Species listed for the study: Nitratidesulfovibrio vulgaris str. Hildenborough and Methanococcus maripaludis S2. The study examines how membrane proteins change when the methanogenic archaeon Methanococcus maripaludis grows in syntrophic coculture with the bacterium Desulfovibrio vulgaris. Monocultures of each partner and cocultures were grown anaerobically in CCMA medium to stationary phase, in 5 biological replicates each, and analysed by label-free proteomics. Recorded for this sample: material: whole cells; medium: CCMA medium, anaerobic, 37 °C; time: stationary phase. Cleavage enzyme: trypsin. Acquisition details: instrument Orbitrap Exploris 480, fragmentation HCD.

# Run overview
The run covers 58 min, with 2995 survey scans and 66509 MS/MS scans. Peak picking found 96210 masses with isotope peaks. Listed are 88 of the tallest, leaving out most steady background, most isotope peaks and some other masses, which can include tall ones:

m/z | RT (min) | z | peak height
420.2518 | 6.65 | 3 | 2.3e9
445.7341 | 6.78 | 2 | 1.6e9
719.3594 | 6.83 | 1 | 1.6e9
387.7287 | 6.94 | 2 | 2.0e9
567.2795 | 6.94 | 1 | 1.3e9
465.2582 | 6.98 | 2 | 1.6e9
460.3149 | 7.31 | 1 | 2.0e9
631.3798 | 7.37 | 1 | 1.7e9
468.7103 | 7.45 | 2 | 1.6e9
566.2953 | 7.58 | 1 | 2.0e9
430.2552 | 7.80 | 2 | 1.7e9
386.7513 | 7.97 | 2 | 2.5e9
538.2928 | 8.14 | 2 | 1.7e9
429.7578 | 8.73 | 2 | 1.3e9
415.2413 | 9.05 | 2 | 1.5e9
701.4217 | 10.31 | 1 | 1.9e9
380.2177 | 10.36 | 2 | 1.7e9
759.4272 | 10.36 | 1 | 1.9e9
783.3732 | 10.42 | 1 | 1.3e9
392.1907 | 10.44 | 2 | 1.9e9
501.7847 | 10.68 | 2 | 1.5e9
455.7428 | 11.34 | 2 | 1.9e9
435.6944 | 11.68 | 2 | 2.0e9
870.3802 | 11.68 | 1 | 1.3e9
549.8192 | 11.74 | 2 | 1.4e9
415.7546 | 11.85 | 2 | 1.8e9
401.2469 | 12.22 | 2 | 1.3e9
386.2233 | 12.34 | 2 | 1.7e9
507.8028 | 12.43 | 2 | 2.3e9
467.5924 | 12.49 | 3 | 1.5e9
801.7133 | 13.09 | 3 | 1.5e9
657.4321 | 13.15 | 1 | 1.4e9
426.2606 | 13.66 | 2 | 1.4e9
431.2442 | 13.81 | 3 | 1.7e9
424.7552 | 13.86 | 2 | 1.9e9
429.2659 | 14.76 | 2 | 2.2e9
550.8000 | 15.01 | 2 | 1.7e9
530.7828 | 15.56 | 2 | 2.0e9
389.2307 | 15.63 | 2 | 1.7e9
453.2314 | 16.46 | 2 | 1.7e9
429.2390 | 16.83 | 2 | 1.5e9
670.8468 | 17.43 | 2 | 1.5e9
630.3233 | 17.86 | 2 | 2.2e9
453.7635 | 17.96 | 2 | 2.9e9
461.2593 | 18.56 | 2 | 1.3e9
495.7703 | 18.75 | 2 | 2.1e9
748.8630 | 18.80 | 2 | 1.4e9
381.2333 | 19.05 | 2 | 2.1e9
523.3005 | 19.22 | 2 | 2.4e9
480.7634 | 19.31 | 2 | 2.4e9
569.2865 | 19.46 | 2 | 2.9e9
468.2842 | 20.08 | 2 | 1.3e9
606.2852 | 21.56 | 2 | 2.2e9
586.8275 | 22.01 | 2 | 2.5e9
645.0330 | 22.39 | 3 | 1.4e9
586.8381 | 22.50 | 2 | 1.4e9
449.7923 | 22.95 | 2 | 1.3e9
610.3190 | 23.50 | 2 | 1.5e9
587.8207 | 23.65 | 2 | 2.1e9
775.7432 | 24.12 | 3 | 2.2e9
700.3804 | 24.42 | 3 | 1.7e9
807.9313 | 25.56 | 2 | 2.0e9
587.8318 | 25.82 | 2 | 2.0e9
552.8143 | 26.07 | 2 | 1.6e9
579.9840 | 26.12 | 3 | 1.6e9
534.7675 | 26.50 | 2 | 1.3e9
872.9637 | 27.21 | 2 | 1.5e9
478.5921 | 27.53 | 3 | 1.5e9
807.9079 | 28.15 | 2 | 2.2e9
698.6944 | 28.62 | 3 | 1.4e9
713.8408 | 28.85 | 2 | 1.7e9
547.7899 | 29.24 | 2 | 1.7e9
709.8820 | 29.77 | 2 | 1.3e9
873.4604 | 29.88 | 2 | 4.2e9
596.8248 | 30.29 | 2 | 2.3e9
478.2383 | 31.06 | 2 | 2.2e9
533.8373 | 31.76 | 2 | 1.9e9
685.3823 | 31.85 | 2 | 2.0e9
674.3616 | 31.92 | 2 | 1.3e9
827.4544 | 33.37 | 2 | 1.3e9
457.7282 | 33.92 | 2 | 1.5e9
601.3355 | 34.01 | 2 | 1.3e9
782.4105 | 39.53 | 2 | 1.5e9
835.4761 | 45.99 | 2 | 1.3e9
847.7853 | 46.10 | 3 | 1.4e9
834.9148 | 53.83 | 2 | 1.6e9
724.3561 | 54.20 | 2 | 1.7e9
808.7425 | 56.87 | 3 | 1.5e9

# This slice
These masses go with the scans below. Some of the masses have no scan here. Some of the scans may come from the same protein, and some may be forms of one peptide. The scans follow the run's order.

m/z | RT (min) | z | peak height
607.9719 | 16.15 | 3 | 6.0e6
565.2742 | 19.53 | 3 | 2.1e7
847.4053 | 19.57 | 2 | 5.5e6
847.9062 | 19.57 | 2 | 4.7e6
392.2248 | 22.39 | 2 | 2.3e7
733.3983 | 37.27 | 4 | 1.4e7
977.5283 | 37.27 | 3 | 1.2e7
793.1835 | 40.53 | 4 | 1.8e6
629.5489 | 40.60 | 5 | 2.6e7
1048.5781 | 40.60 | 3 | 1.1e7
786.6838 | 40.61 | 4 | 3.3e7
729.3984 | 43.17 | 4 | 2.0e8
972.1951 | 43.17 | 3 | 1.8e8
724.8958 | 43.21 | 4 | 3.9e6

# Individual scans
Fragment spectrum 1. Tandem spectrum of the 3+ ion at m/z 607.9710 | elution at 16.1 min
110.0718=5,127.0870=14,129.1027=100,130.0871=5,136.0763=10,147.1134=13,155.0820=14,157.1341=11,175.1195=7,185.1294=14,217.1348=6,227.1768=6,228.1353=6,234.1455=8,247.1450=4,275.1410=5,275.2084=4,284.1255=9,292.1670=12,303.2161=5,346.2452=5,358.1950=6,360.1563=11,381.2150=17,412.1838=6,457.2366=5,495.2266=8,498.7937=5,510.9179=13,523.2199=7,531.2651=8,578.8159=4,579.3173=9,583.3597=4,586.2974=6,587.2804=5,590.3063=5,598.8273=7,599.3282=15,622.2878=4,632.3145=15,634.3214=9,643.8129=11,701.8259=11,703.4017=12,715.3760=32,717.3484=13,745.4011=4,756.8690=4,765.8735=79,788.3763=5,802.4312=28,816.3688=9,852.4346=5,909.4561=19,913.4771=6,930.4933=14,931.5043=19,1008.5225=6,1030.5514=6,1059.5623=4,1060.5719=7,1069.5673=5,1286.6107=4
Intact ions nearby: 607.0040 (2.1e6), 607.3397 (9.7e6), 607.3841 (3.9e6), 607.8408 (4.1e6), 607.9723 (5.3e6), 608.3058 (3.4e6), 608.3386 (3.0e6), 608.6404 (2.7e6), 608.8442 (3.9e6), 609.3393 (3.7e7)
Putative IDs: not identified

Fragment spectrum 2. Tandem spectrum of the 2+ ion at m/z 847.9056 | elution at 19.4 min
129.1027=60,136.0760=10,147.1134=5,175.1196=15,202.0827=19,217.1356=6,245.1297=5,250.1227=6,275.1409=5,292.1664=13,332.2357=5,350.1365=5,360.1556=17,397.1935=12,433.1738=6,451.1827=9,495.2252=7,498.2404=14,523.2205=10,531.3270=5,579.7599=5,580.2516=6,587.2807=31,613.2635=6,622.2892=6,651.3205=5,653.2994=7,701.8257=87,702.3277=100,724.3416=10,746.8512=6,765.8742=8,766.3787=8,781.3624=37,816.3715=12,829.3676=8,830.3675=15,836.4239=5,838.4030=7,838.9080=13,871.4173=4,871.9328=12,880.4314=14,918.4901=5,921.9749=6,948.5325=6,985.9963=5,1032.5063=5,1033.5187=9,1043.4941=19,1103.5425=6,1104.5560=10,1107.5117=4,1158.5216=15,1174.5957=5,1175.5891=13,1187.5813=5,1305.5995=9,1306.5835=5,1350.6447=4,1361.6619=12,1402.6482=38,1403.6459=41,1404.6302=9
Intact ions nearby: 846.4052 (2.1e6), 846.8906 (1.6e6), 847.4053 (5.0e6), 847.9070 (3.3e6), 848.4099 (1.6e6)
Putative IDs: {"YKPFDYVGHPEADR via the M+1 peak": "confident"}
From: Pyruvate:ferredoxin oxidoreductase (poR, Q726T1, Nitratidesulfovibrio vulgaris)
Peak labels:
y1+: 175.1196
y5+: 587.2807
y6+: 724.3416
y7+: 781.3624
y8+: 880.4314
y9+: 1043.4941
y10+: 1158.5216
y10++: 579.7599
y11+: 1305.5995
y11++: 653.2994
y12+: 1402.6482
y12++: 701.8257
y13++: 765.8742
b2+: 292.1664
b5+: 651.3205
b2-NH3+: 275.1409
precursor-H2O++: 838.4030
int(PFD): 360.1556
int(PFDY): 523.2205
int(PFDYV): 622.2892
Imm-Y: 136.0760
y12++ isotope: 702.3277
y13++ isotope: 766.3787
precursor-H2O++ isotope: 838.9080
y12+ isotope: 1403.6459

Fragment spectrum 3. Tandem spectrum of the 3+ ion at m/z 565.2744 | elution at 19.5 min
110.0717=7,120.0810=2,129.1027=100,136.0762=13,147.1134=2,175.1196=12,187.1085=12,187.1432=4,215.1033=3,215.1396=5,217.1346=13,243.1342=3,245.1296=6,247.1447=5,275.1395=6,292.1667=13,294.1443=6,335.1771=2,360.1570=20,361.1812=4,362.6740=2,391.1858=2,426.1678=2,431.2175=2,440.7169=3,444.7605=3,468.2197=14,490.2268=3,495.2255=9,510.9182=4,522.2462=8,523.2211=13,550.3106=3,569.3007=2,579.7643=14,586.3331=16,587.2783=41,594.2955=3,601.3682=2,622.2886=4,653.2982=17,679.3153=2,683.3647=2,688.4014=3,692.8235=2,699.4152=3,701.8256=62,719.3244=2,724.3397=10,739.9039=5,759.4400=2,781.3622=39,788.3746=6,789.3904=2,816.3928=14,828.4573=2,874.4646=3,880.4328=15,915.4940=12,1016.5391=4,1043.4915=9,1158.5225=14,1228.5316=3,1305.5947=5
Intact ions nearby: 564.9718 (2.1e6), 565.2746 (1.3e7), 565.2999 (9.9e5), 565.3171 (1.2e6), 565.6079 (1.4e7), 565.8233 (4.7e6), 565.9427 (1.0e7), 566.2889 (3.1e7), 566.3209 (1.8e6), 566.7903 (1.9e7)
Putative IDs: {"YKPFDYVGHPEADR": "confident"}
From: Pyruvate:ferredoxin oxidoreductase (poR, Q726T1, Nitratidesulfovibrio vulgaris)
Peak labels:
y1+: 175.1196
y3+: 361.1812
y4+: 490.2268
y5+: 587.2783
y5++: 294.1443
y6+: 724.3397
y6++: 362.6740
y7+: 781.3622
y7++: 391.1858
y8+: 880.4328
y8++: 440.7169
y9+: 1043.4915
y9++: 522.2462
y10+: 1158.5225
y10++: 579.7643
y11+: 1305.5947
y11++: 653.2982
y12++: 701.8256
y12+++: 468.2197
y13+++: 510.9182
b2+: 292.1667
y12-H2O++: 692.8235
b2-NH3+: 275.1395
int(PF-CO): 217.1346
int(PF): 245.1296
int(PFD): 360.1570
int(FDY): 426.1678
int(PFDY): 523.2211
int(PFDYV): 622.2886
int(PFDYVG): 679.3153
Imm-H: 110.0717
Imm-F: 120.0810
Imm-Y: 136.0762
Apparently also in the isolation window: ITSEIPNVTR [z=2] - b2+ 215.1396, b4+ 431.2175, y5+ 586.3331, y6+ 699.4152, y7+ 828.4573, y8+ 915.4940, y9+ 1016.5391

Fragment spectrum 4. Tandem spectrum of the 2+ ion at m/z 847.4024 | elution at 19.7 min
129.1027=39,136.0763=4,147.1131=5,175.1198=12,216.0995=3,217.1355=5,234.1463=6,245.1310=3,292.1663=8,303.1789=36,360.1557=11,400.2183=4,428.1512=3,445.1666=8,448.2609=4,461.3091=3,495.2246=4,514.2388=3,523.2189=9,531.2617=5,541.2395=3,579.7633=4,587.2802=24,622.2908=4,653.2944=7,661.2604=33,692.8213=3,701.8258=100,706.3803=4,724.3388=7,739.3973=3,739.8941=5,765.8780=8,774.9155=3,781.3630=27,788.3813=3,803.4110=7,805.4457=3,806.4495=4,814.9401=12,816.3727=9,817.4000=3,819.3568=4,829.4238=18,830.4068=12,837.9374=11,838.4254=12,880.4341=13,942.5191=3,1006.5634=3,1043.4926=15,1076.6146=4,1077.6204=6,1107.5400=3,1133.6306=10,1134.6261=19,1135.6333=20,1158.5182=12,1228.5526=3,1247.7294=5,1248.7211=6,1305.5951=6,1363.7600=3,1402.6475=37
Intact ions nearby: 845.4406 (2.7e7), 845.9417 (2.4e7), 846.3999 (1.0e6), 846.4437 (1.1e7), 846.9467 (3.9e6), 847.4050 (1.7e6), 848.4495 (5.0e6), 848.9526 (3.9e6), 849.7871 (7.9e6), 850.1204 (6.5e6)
Same neutral mass as scan 3, at another charge and at about the same time. Recurring here: scan 3's y7+, y8+, y9+, y10+, y10++, y11+, y11++ and y12++.
Putative IDs: {"YKPFDYVGHPEADR": "probable"}
From: Pyruvate:ferredoxin oxidoreductase (poR, Q726T1, Nitratidesulfovibrio vulgaris)
Peak labels:
y1+: 175.1198
y5+: 587.2802
y6+: 724.3388
y7+: 781.3630
y8+: 880.4341
y9+: 1043.4926
y10+: 1158.5182
y10++: 579.7633
y11+: 1305.5951
y11++: 653.2944
y12+: 1402.6475
y12++: 701.8258
y13++: 765.8780
b2+: 292.1663
b9+: 1107.5400
y12-H2O++: 692.8213
int(PF-CO): 217.1355
int(PF): 245.1310
int(PFD): 360.1557
int(PFDY): 523.2189
int(PFDYV): 622.2908
Imm-Y: 136.0763

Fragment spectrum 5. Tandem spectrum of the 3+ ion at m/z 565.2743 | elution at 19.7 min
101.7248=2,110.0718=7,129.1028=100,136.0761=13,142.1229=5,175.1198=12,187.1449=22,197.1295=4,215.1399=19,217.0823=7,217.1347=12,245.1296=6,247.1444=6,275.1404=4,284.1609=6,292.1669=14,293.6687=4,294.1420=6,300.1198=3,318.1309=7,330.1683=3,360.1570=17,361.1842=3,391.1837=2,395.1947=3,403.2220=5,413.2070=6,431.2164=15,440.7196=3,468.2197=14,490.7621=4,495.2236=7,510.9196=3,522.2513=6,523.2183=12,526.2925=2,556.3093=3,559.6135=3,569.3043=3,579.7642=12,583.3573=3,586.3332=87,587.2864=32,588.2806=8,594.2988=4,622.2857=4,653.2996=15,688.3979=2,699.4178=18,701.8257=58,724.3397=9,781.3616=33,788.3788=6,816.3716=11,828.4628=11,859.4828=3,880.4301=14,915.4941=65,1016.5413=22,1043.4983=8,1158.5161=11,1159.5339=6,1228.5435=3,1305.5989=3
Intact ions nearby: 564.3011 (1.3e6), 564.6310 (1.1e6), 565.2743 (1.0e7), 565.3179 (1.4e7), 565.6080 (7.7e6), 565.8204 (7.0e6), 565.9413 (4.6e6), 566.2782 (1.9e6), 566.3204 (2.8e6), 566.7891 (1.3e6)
The same precursor as scan 3 and at about the same time. The peaks in common include that scan's y9++, y10+, y10++, y11+, y11++, y12++, y12+++ and y13+++.
Putative IDs: {"YKPFDYVGHPEADR": "confident"}
From: Pyruvate:ferredoxin oxidoreductase (poR, Q726T1, Nitratidesulfovibrio vulgaris)
Peak labels:
y1+: 175.1198
y3+: 361.1842
y5+: 587.2864
y5++: 294.1420
y6+: 724.3397
y7+: 781.3616
y7++: 391.1837
y8+: 880.4301
y8++: 440.7196
y9+: 1043.4983
y9++: 522.2513
y10+: 1158.5161
y10++: 579.7642
y11+: 1305.5989
y11++: 653.2996
y12++: 701.8257
y12+++: 468.2197
y13+++: 510.9196
b2+: 292.1669
b2-NH3+: 275.1404
int(PFD): 360.1570
int(PFDY): 523.2183
int(PFDYV): 622.2857
Imm-H: 110.0718
Imm-Y: 136.0761
Apparently also in the isolation window: ITSEIPNVTR [z=2] - b2+ 215.1399, b4+ 431.2164, y5+ 586.3332, y6+ 699.4178, y7+ 828.4628, y8+ 915.4941, y9+ 1016.5413

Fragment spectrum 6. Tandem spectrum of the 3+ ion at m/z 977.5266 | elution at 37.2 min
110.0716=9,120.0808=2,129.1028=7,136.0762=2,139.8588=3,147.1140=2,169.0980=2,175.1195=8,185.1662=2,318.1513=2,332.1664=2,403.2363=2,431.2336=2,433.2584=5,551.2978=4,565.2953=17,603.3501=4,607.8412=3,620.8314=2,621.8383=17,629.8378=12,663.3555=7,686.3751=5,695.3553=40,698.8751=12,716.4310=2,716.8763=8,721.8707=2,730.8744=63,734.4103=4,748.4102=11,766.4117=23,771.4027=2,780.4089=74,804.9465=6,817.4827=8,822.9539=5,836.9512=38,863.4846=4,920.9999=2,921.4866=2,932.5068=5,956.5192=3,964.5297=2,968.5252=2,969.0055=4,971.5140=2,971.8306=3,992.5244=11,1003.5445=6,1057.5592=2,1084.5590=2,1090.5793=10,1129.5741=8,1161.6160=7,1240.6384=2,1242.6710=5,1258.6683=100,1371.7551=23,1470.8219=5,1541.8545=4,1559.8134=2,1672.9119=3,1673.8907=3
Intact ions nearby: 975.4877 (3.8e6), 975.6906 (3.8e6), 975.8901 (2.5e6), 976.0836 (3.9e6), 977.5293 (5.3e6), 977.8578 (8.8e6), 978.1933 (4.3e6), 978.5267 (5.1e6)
Putative IDs: {"LYRPFSVEHLM[Oxidation]AVLPASADTITVLDR": "confident"}
From: Pyruvate:ferredoxin oxidoreductase (poR, Q726T1, Nitratidesulfovibrio vulgaris)
Peak labels:
y1+: 175.1195
y3+: 403.2363
y5+: 603.3501
y6+: 716.4310
y7+: 817.4827
y8+: 932.5068
y9+: 1003.5445
y10+: 1090.5793
y11+: 1161.6160
y12+: 1258.6683
y12++: 629.8378
y13+: 1371.7551
y13++: 686.3751
y14+: 1470.8219
y15+: 1541.8545
b3+: 433.2584
b7+: 863.4846
b8+: 992.5244
b9+: 1129.5741
b9++: 565.2953
b10+: 1242.6710
b10++: 621.8383
b11++: 695.3553
b12++: 730.8744
b13+: 1559.8134
b13++: 780.4089
b14+: 1672.9119
b14++: 836.9512
b16++: 920.9999
y12-H2O++: 620.8314
b12-H2O++: 721.8707
b13-H2O++: 771.4027
a8+: 964.5297
precursor-H2O+++: 971.5140
int(PA): 169.0980
int(M[Oxidation]AV): 318.1513
int(LM[Oxidation]A): 332.1664
int(PFSV): 431.2336
Imm-H: 110.0716
Imm-F: 120.0808
Imm-Y: 136.0762

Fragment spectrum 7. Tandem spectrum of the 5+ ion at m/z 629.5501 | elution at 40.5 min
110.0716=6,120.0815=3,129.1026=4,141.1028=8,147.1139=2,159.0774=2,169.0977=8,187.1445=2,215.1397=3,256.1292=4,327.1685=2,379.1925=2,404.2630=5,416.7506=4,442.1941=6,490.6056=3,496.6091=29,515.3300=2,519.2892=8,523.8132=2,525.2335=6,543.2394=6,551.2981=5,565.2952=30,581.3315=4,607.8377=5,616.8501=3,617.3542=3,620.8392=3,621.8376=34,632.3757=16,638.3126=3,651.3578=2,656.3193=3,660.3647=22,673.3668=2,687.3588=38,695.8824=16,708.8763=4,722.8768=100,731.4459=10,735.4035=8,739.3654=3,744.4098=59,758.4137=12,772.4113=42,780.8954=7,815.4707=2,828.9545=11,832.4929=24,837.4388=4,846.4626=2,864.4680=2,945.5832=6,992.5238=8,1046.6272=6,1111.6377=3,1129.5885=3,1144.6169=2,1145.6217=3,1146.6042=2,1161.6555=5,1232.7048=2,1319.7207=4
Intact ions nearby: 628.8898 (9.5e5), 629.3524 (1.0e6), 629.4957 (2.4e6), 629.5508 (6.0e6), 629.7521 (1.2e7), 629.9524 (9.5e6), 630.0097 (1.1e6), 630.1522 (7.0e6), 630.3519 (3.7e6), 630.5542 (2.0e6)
Against scan 6, the neutral mass is about 213.16 Da heavier. Shared peaks include that scan's b8+, b9+, b9++ and b10++.
Putative IDs: {"LYRPFSVEHLMAVLPASADTITVLDRTK": "confident"}
From: Pyruvate:ferredoxin oxidoreductase (poR, Q726T1, Nitratidesulfovibrio vulgaris)
Peak labels:
y1+: 147.1139
y3+: 404.2630
y4+: 519.2892
y5+: 632.3757
y6+: 731.4459
y7+: 832.4929
y7++: 416.7506
y8+: 945.5832
y9+: 1046.6272
y9++: 523.8132
y10+: 1161.6555
y10++: 581.3315
y11++: 616.8501
y12+: 1319.7207
y12++: 660.3647
y13++: 695.8824
y14++: 744.4098
y14+++: 496.6091
b8+: 992.5238
b9+: 1129.5885
b9++: 565.2952
b10++: 621.8376
b11++: 687.3588
b12++: 722.8768
b13++: 772.4113
b14++: 828.9545
y1-H2O+: 129.1026
y7-NH3+: 815.4707
y10-NH3+: 1144.6169
y11-H2O++: 607.8377
y12-H2O++: 651.3578
y14-H2O++: 735.4035
b7-NH3+: 846.4626
int(PA-CO): 141.1028
int(AS): 159.0774
int(PA): 169.0977
int(TI-CO): 187.1445
int(TI): 215.1397
int(PAS): 256.1292
int(PASA): 327.1685
int(PASAD): 442.1941
int(PASADT): 543.2394
Imm-H: 110.0716
Imm-F: 120.0815
y11++ isotope: 617.3542

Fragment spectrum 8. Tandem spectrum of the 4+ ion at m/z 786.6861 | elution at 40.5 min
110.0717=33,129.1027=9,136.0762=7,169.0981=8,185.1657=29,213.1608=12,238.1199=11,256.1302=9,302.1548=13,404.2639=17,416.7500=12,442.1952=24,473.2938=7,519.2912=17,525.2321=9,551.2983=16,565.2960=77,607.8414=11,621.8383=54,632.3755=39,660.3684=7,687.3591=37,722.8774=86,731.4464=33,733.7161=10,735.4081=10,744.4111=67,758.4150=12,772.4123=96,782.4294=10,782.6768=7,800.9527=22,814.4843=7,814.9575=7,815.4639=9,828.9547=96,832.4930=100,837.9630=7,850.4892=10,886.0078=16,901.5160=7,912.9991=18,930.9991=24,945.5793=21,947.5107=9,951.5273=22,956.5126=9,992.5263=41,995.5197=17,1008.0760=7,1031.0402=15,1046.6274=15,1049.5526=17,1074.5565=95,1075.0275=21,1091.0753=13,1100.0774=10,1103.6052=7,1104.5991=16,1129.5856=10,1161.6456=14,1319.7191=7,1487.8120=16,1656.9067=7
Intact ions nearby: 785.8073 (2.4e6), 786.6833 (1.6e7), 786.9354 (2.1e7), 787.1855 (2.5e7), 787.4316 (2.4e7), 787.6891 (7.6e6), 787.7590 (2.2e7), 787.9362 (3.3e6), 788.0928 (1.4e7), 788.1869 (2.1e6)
The same neutral mass as scan 7, at another charge and at about the same time. Shared peaks include that scan's y7+, y7++, y8+, y9+, y10+, y12+, y12++ and y14++.
Putative IDs: {"LYRPFSVEHLMAVLPASADTITVLDRTK": "confident"}
From: Pyruvate:ferredoxin oxidoreductase (poR, Q726T1, Nitratidesulfovibrio vulgaris)
Peak labels:
y3+: 404.2639
y4+: 519.2912
y5+: 632.3755
y6+: 731.4464
y7+: 832.4930
y7++: 416.7500
y8+: 945.5793
y8++: 473.2938
y9+: 1046.6274
y10+: 1161.6456
y12+: 1319.7191
y12++: 660.3684
y14+: 1487.8120
y14++: 744.4111
y15++: 800.9527
y16++: 850.4892
y17++: 886.0078
y18++: 951.5273
y19++: 1008.0760
y27++++: 758.4150
b8+: 992.5263
b9+: 1129.5856
b9++: 565.2960
b10++: 621.8383
b11++: 687.3591
b12++: 722.8774
b13++: 772.4123
b14+: 1656.9067
b14++: 828.9547
b16++: 912.9991
b17++: 956.5126
b19++: 1049.5526
b20++: 1100.0774
b20+++: 733.7161
y1-H2O+: 129.1027
y7-H2O+: 814.4843
y7-NH3+: 815.4639
y11-H2O++: 607.8414
y14-H2O++: 735.4081
b17-H2O++: 947.5107
b20-H2O++: 1091.0753
precursor-NH3++++: 782.4294
int(PA): 169.0981
int(VL-CO): 185.1657
int(VL): 213.1608
int(PAS-H2O): 238.1199
int(PAS): 256.1302
int(MAV): 302.1548
int(PASAD): 442.1952
Imm-H: 110.0717
Imm-Y: 136.0762
precursor-NH3++++ isotope: 782.6768

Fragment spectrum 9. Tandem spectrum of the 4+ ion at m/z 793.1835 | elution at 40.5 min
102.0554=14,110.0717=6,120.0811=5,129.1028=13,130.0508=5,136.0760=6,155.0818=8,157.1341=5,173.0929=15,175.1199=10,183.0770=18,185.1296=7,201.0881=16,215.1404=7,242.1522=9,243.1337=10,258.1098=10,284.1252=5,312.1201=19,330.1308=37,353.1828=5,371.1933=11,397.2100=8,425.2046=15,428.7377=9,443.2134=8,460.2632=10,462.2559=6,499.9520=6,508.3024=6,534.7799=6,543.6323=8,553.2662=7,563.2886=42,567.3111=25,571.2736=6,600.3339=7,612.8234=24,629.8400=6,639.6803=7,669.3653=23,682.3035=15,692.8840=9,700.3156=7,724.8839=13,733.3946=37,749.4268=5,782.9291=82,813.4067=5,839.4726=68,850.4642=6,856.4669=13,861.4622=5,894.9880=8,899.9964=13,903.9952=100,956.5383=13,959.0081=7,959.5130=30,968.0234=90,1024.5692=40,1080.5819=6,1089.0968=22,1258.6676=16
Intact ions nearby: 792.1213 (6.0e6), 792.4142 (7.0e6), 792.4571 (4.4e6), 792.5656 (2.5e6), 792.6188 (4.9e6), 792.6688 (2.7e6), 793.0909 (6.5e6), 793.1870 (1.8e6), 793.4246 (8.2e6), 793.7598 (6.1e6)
Relative to scan 6, the neutral mass is about 239.15 Da heavier. The peaks in common include scan 6's y1+, y12+ and y12++. Moved by the same mass, divided by the ion's charge: that scan's b12++ to 850.4642 (b14++ here), b13++ to 899.9964 (b15++ here), b14++ to 956.5383 (b16++ here).
Putative IDs: {"VRLYRPFSVEHLMAVLPASADTITVLDR": "probable"}
From: Pyruvate:ferredoxin oxidoreductase (poR, Q726T1, Nitratidesulfovibrio vulgaris)
Peak labels:
y1+: 175.1199
y12+: 1258.6676
y12++: 629.8400
b11++: 692.8840
b11+++: 462.2559
b12++: 749.4268
b12+++: 499.9520
b13+++: 543.6323
b14++: 850.4642
b14+++: 567.3111
b15++: 899.9964
b15+++: 600.3339
b16++: 956.5383
b23+++: 856.4669
b2-NH3++: 120.0811
Imm-E: 102.0554
Imm-H: 110.0717
Imm-Y: 136.0760
Apparently also in the isolation window: EAELQEIVQLVGPDALPDRER [z=3] - b2+ 201.0881, b3+ 330.1308, b4+ 443.2134, y3+ 460.2632, b5+ 571.2736, b6+ 700.3156, b7+ 813.4067

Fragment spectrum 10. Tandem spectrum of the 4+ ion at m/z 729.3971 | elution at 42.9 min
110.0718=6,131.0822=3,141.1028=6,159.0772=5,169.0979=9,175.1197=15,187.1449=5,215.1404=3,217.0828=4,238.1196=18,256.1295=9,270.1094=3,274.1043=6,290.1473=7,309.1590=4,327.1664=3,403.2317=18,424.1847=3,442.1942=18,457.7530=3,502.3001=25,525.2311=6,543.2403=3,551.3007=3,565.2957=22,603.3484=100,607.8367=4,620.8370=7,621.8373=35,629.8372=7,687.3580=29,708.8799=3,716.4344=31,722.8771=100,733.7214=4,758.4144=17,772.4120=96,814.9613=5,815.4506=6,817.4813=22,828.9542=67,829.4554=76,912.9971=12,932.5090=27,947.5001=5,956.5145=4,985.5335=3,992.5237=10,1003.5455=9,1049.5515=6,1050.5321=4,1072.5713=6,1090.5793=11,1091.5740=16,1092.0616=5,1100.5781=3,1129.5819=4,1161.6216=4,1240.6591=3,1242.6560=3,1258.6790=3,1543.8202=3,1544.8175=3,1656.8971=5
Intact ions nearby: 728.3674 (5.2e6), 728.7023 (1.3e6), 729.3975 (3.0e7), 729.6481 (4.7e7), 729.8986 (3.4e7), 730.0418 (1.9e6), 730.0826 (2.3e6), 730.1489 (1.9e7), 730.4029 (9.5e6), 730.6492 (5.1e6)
Compared with scan 6, the neutral mass is about 16.00 Da lighter. Shared peaks include scan 6's y6+, y7+, y8+, y9+, y10+, y11+, y12+ and y12++. Shifted by that mass, divided by the ion's charge: scan 6's b11++ to 687.3580, b12++ to 722.8771, b13+ to 1543.8202, b13++ to 772.4120, b14+ to 1656.8971.
Putative IDs: {"LYRPFSVEHLMAVLPASADTITVLDR": "confident"}
From: Pyruvate:ferredoxin oxidoreductase (poR, Q726T1, Nitratidesulfovibrio vulgaris)
Peak labels:
y1+: 175.1197
y2+: 290.1473
y3+: 403.2317
y4+: 502.3001
y5+: 603.3484
y6+: 716.4344
y7+: 817.4813
y8+: 932.5090
y9+: 1003.5455
y10+: 1090.5793
y11+: 1161.6216
y12+: 1258.6790
y12++: 629.8372
b8+: 992.5237
b9+: 1129.5819
b9++: 565.2957
b10++: 621.8373
b11++: 687.3580
b12++: 722.8771
b13+: 1543.8202
b13++: 772.4120
b14+: 1656.8971
b14++: 828.9542
b16++: 912.9971
b17++: 956.5145
b19++: 1049.5515
b20+++: 733.7214
y8-H2O++: 457.7530
y9-H2O+: 985.5335
y10-H2O+: 1072.5713
y12-H2O+: 1240.6591
y12-H2O++: 620.8370
int(AS-CO): 131.0822
int(PA-CO): 141.1028
int(AS): 159.0772
int(PA): 169.0979
int(TI-CO): 187.1449
int(TI): 215.1404
int(DT): 217.0828
int(PAS-H2O): 238.1196
int(PAS): 256.1295
int(SAD): 274.1043
int(PASA): 327.1664
int(PASAD): 442.1942
int(PASADT): 543.2403
Imm-H: 110.0718
b14++ isotope: 829.4554
b13+ isotope: 1544.8175

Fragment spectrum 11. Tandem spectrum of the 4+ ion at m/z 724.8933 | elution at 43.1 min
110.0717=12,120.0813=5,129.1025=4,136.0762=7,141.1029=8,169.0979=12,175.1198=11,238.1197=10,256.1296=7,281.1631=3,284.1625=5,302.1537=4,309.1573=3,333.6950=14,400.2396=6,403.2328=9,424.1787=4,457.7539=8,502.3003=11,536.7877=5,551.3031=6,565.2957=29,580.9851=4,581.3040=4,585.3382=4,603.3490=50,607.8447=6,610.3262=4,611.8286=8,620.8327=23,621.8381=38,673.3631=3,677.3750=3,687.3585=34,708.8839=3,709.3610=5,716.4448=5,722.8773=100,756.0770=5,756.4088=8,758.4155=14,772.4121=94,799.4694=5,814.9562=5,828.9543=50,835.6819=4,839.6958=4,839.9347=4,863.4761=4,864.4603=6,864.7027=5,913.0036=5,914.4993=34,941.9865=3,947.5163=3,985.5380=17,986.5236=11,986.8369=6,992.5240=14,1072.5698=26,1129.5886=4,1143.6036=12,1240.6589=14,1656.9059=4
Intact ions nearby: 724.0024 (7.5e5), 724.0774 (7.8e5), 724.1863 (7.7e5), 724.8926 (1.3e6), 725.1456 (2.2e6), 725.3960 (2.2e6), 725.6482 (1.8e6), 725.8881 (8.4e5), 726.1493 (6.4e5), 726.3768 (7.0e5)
Compared with scan 10, the neutral mass is about 18.02 Da lighter. The peaks in common include that scan's b13++, b14+, b14++, b16++, y1+, y3+, y4+ and y5+. Shifted by that mass: scan 10's y7+ to 799.4694, y8+ to 914.4993, y9+ to 985.5380, y10+ to 1072.5698, y11+ to 1143.6036.
Putative IDs: {"LYRPFSVEHLMAVLPASADT[Dehydrated]ITVLDR": "probable"}
From: Pyruvate:ferredoxin oxidoreductase (poR, Q726T1, Nitratidesulfovibrio vulgaris)
Peak labels:
y1+: 175.1198
y3+: 403.2328
y4+: 502.3003
y5+: 603.3490
y7+: 799.4694
y7++: 400.2396
y8+: 914.4993
y8++: 457.7539
y9+: 985.5380
y10+: 1072.5698
y10++: 536.7877
y11+: 1143.6036
y12+: 1240.6589
y12++: 620.8327
b5+: 677.3750
b7+: 863.4761
b8+: 992.5240
b9+: 1129.5886
b9++: 565.2957
b10++: 621.8381
b11++: 687.3585
b12++: 722.8773
b13++: 772.4121
b14+: 1656.9059
b14++: 828.9543
b16++: 913.0036
y5-H2O+: 585.3382
y12-H2O++: 611.8286
b17-H2O++: 947.5163
int(PA-CO): 141.1029
int(PA): 169.0979
int(PAS-H2O): 238.1197
int(PAS): 256.1296
int(MAV): 302.1537
Imm-H: 110.0717
Imm-F: 120.0813
Imm-Y: 136.0762

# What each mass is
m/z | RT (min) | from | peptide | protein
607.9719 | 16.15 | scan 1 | unassigned | -
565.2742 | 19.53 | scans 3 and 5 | YKPFDYVGHPEADR | poR
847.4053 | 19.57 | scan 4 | YKPFDYVGHPEADR | poR
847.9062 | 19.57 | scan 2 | YKPFDYVGHPEADR via the M+1 peak | poR
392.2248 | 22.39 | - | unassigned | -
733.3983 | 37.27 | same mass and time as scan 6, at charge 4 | LYRPFSVEHLM[Oxidation]AVLPASADTITVLDR | poR
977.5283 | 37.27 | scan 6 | LYRPFSVEHLM[Oxidation]AVLPASADTITVLDR | poR
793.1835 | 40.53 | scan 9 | VRLYRPFSVEHLMAVLPASADTITVLDR | poR
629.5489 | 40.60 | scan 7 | LYRPFSVEHLMAVLPASADTITVLDRTK | poR
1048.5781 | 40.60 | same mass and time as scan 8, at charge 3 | LYRPFSVEHLMAVLPASADTITVLDRTK | poR
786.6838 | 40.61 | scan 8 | LYRPFSVEHLMAVLPASADTITVLDRTK | poR
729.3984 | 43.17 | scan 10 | LYRPFSVEHLMAVLPASADTITVLDR | poR
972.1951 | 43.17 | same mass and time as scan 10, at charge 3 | LYRPFSVEHLMAVLPASADTITVLDR | poR
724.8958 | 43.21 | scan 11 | LYRPFSVEHLMAVLPASADT[Dehydrated]ITVLDR | poR

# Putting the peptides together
- Scans 2, 3, 4, 5, 6, 7, 8, 9, 10 and 11: 4 peptides of Pyruvate:ferredoxin oxidoreductase (poR, Q726T1, Nitratidesulfovibrio vulgaris). These scans cover residues 258-271 and 302-331 of its 1215 residues.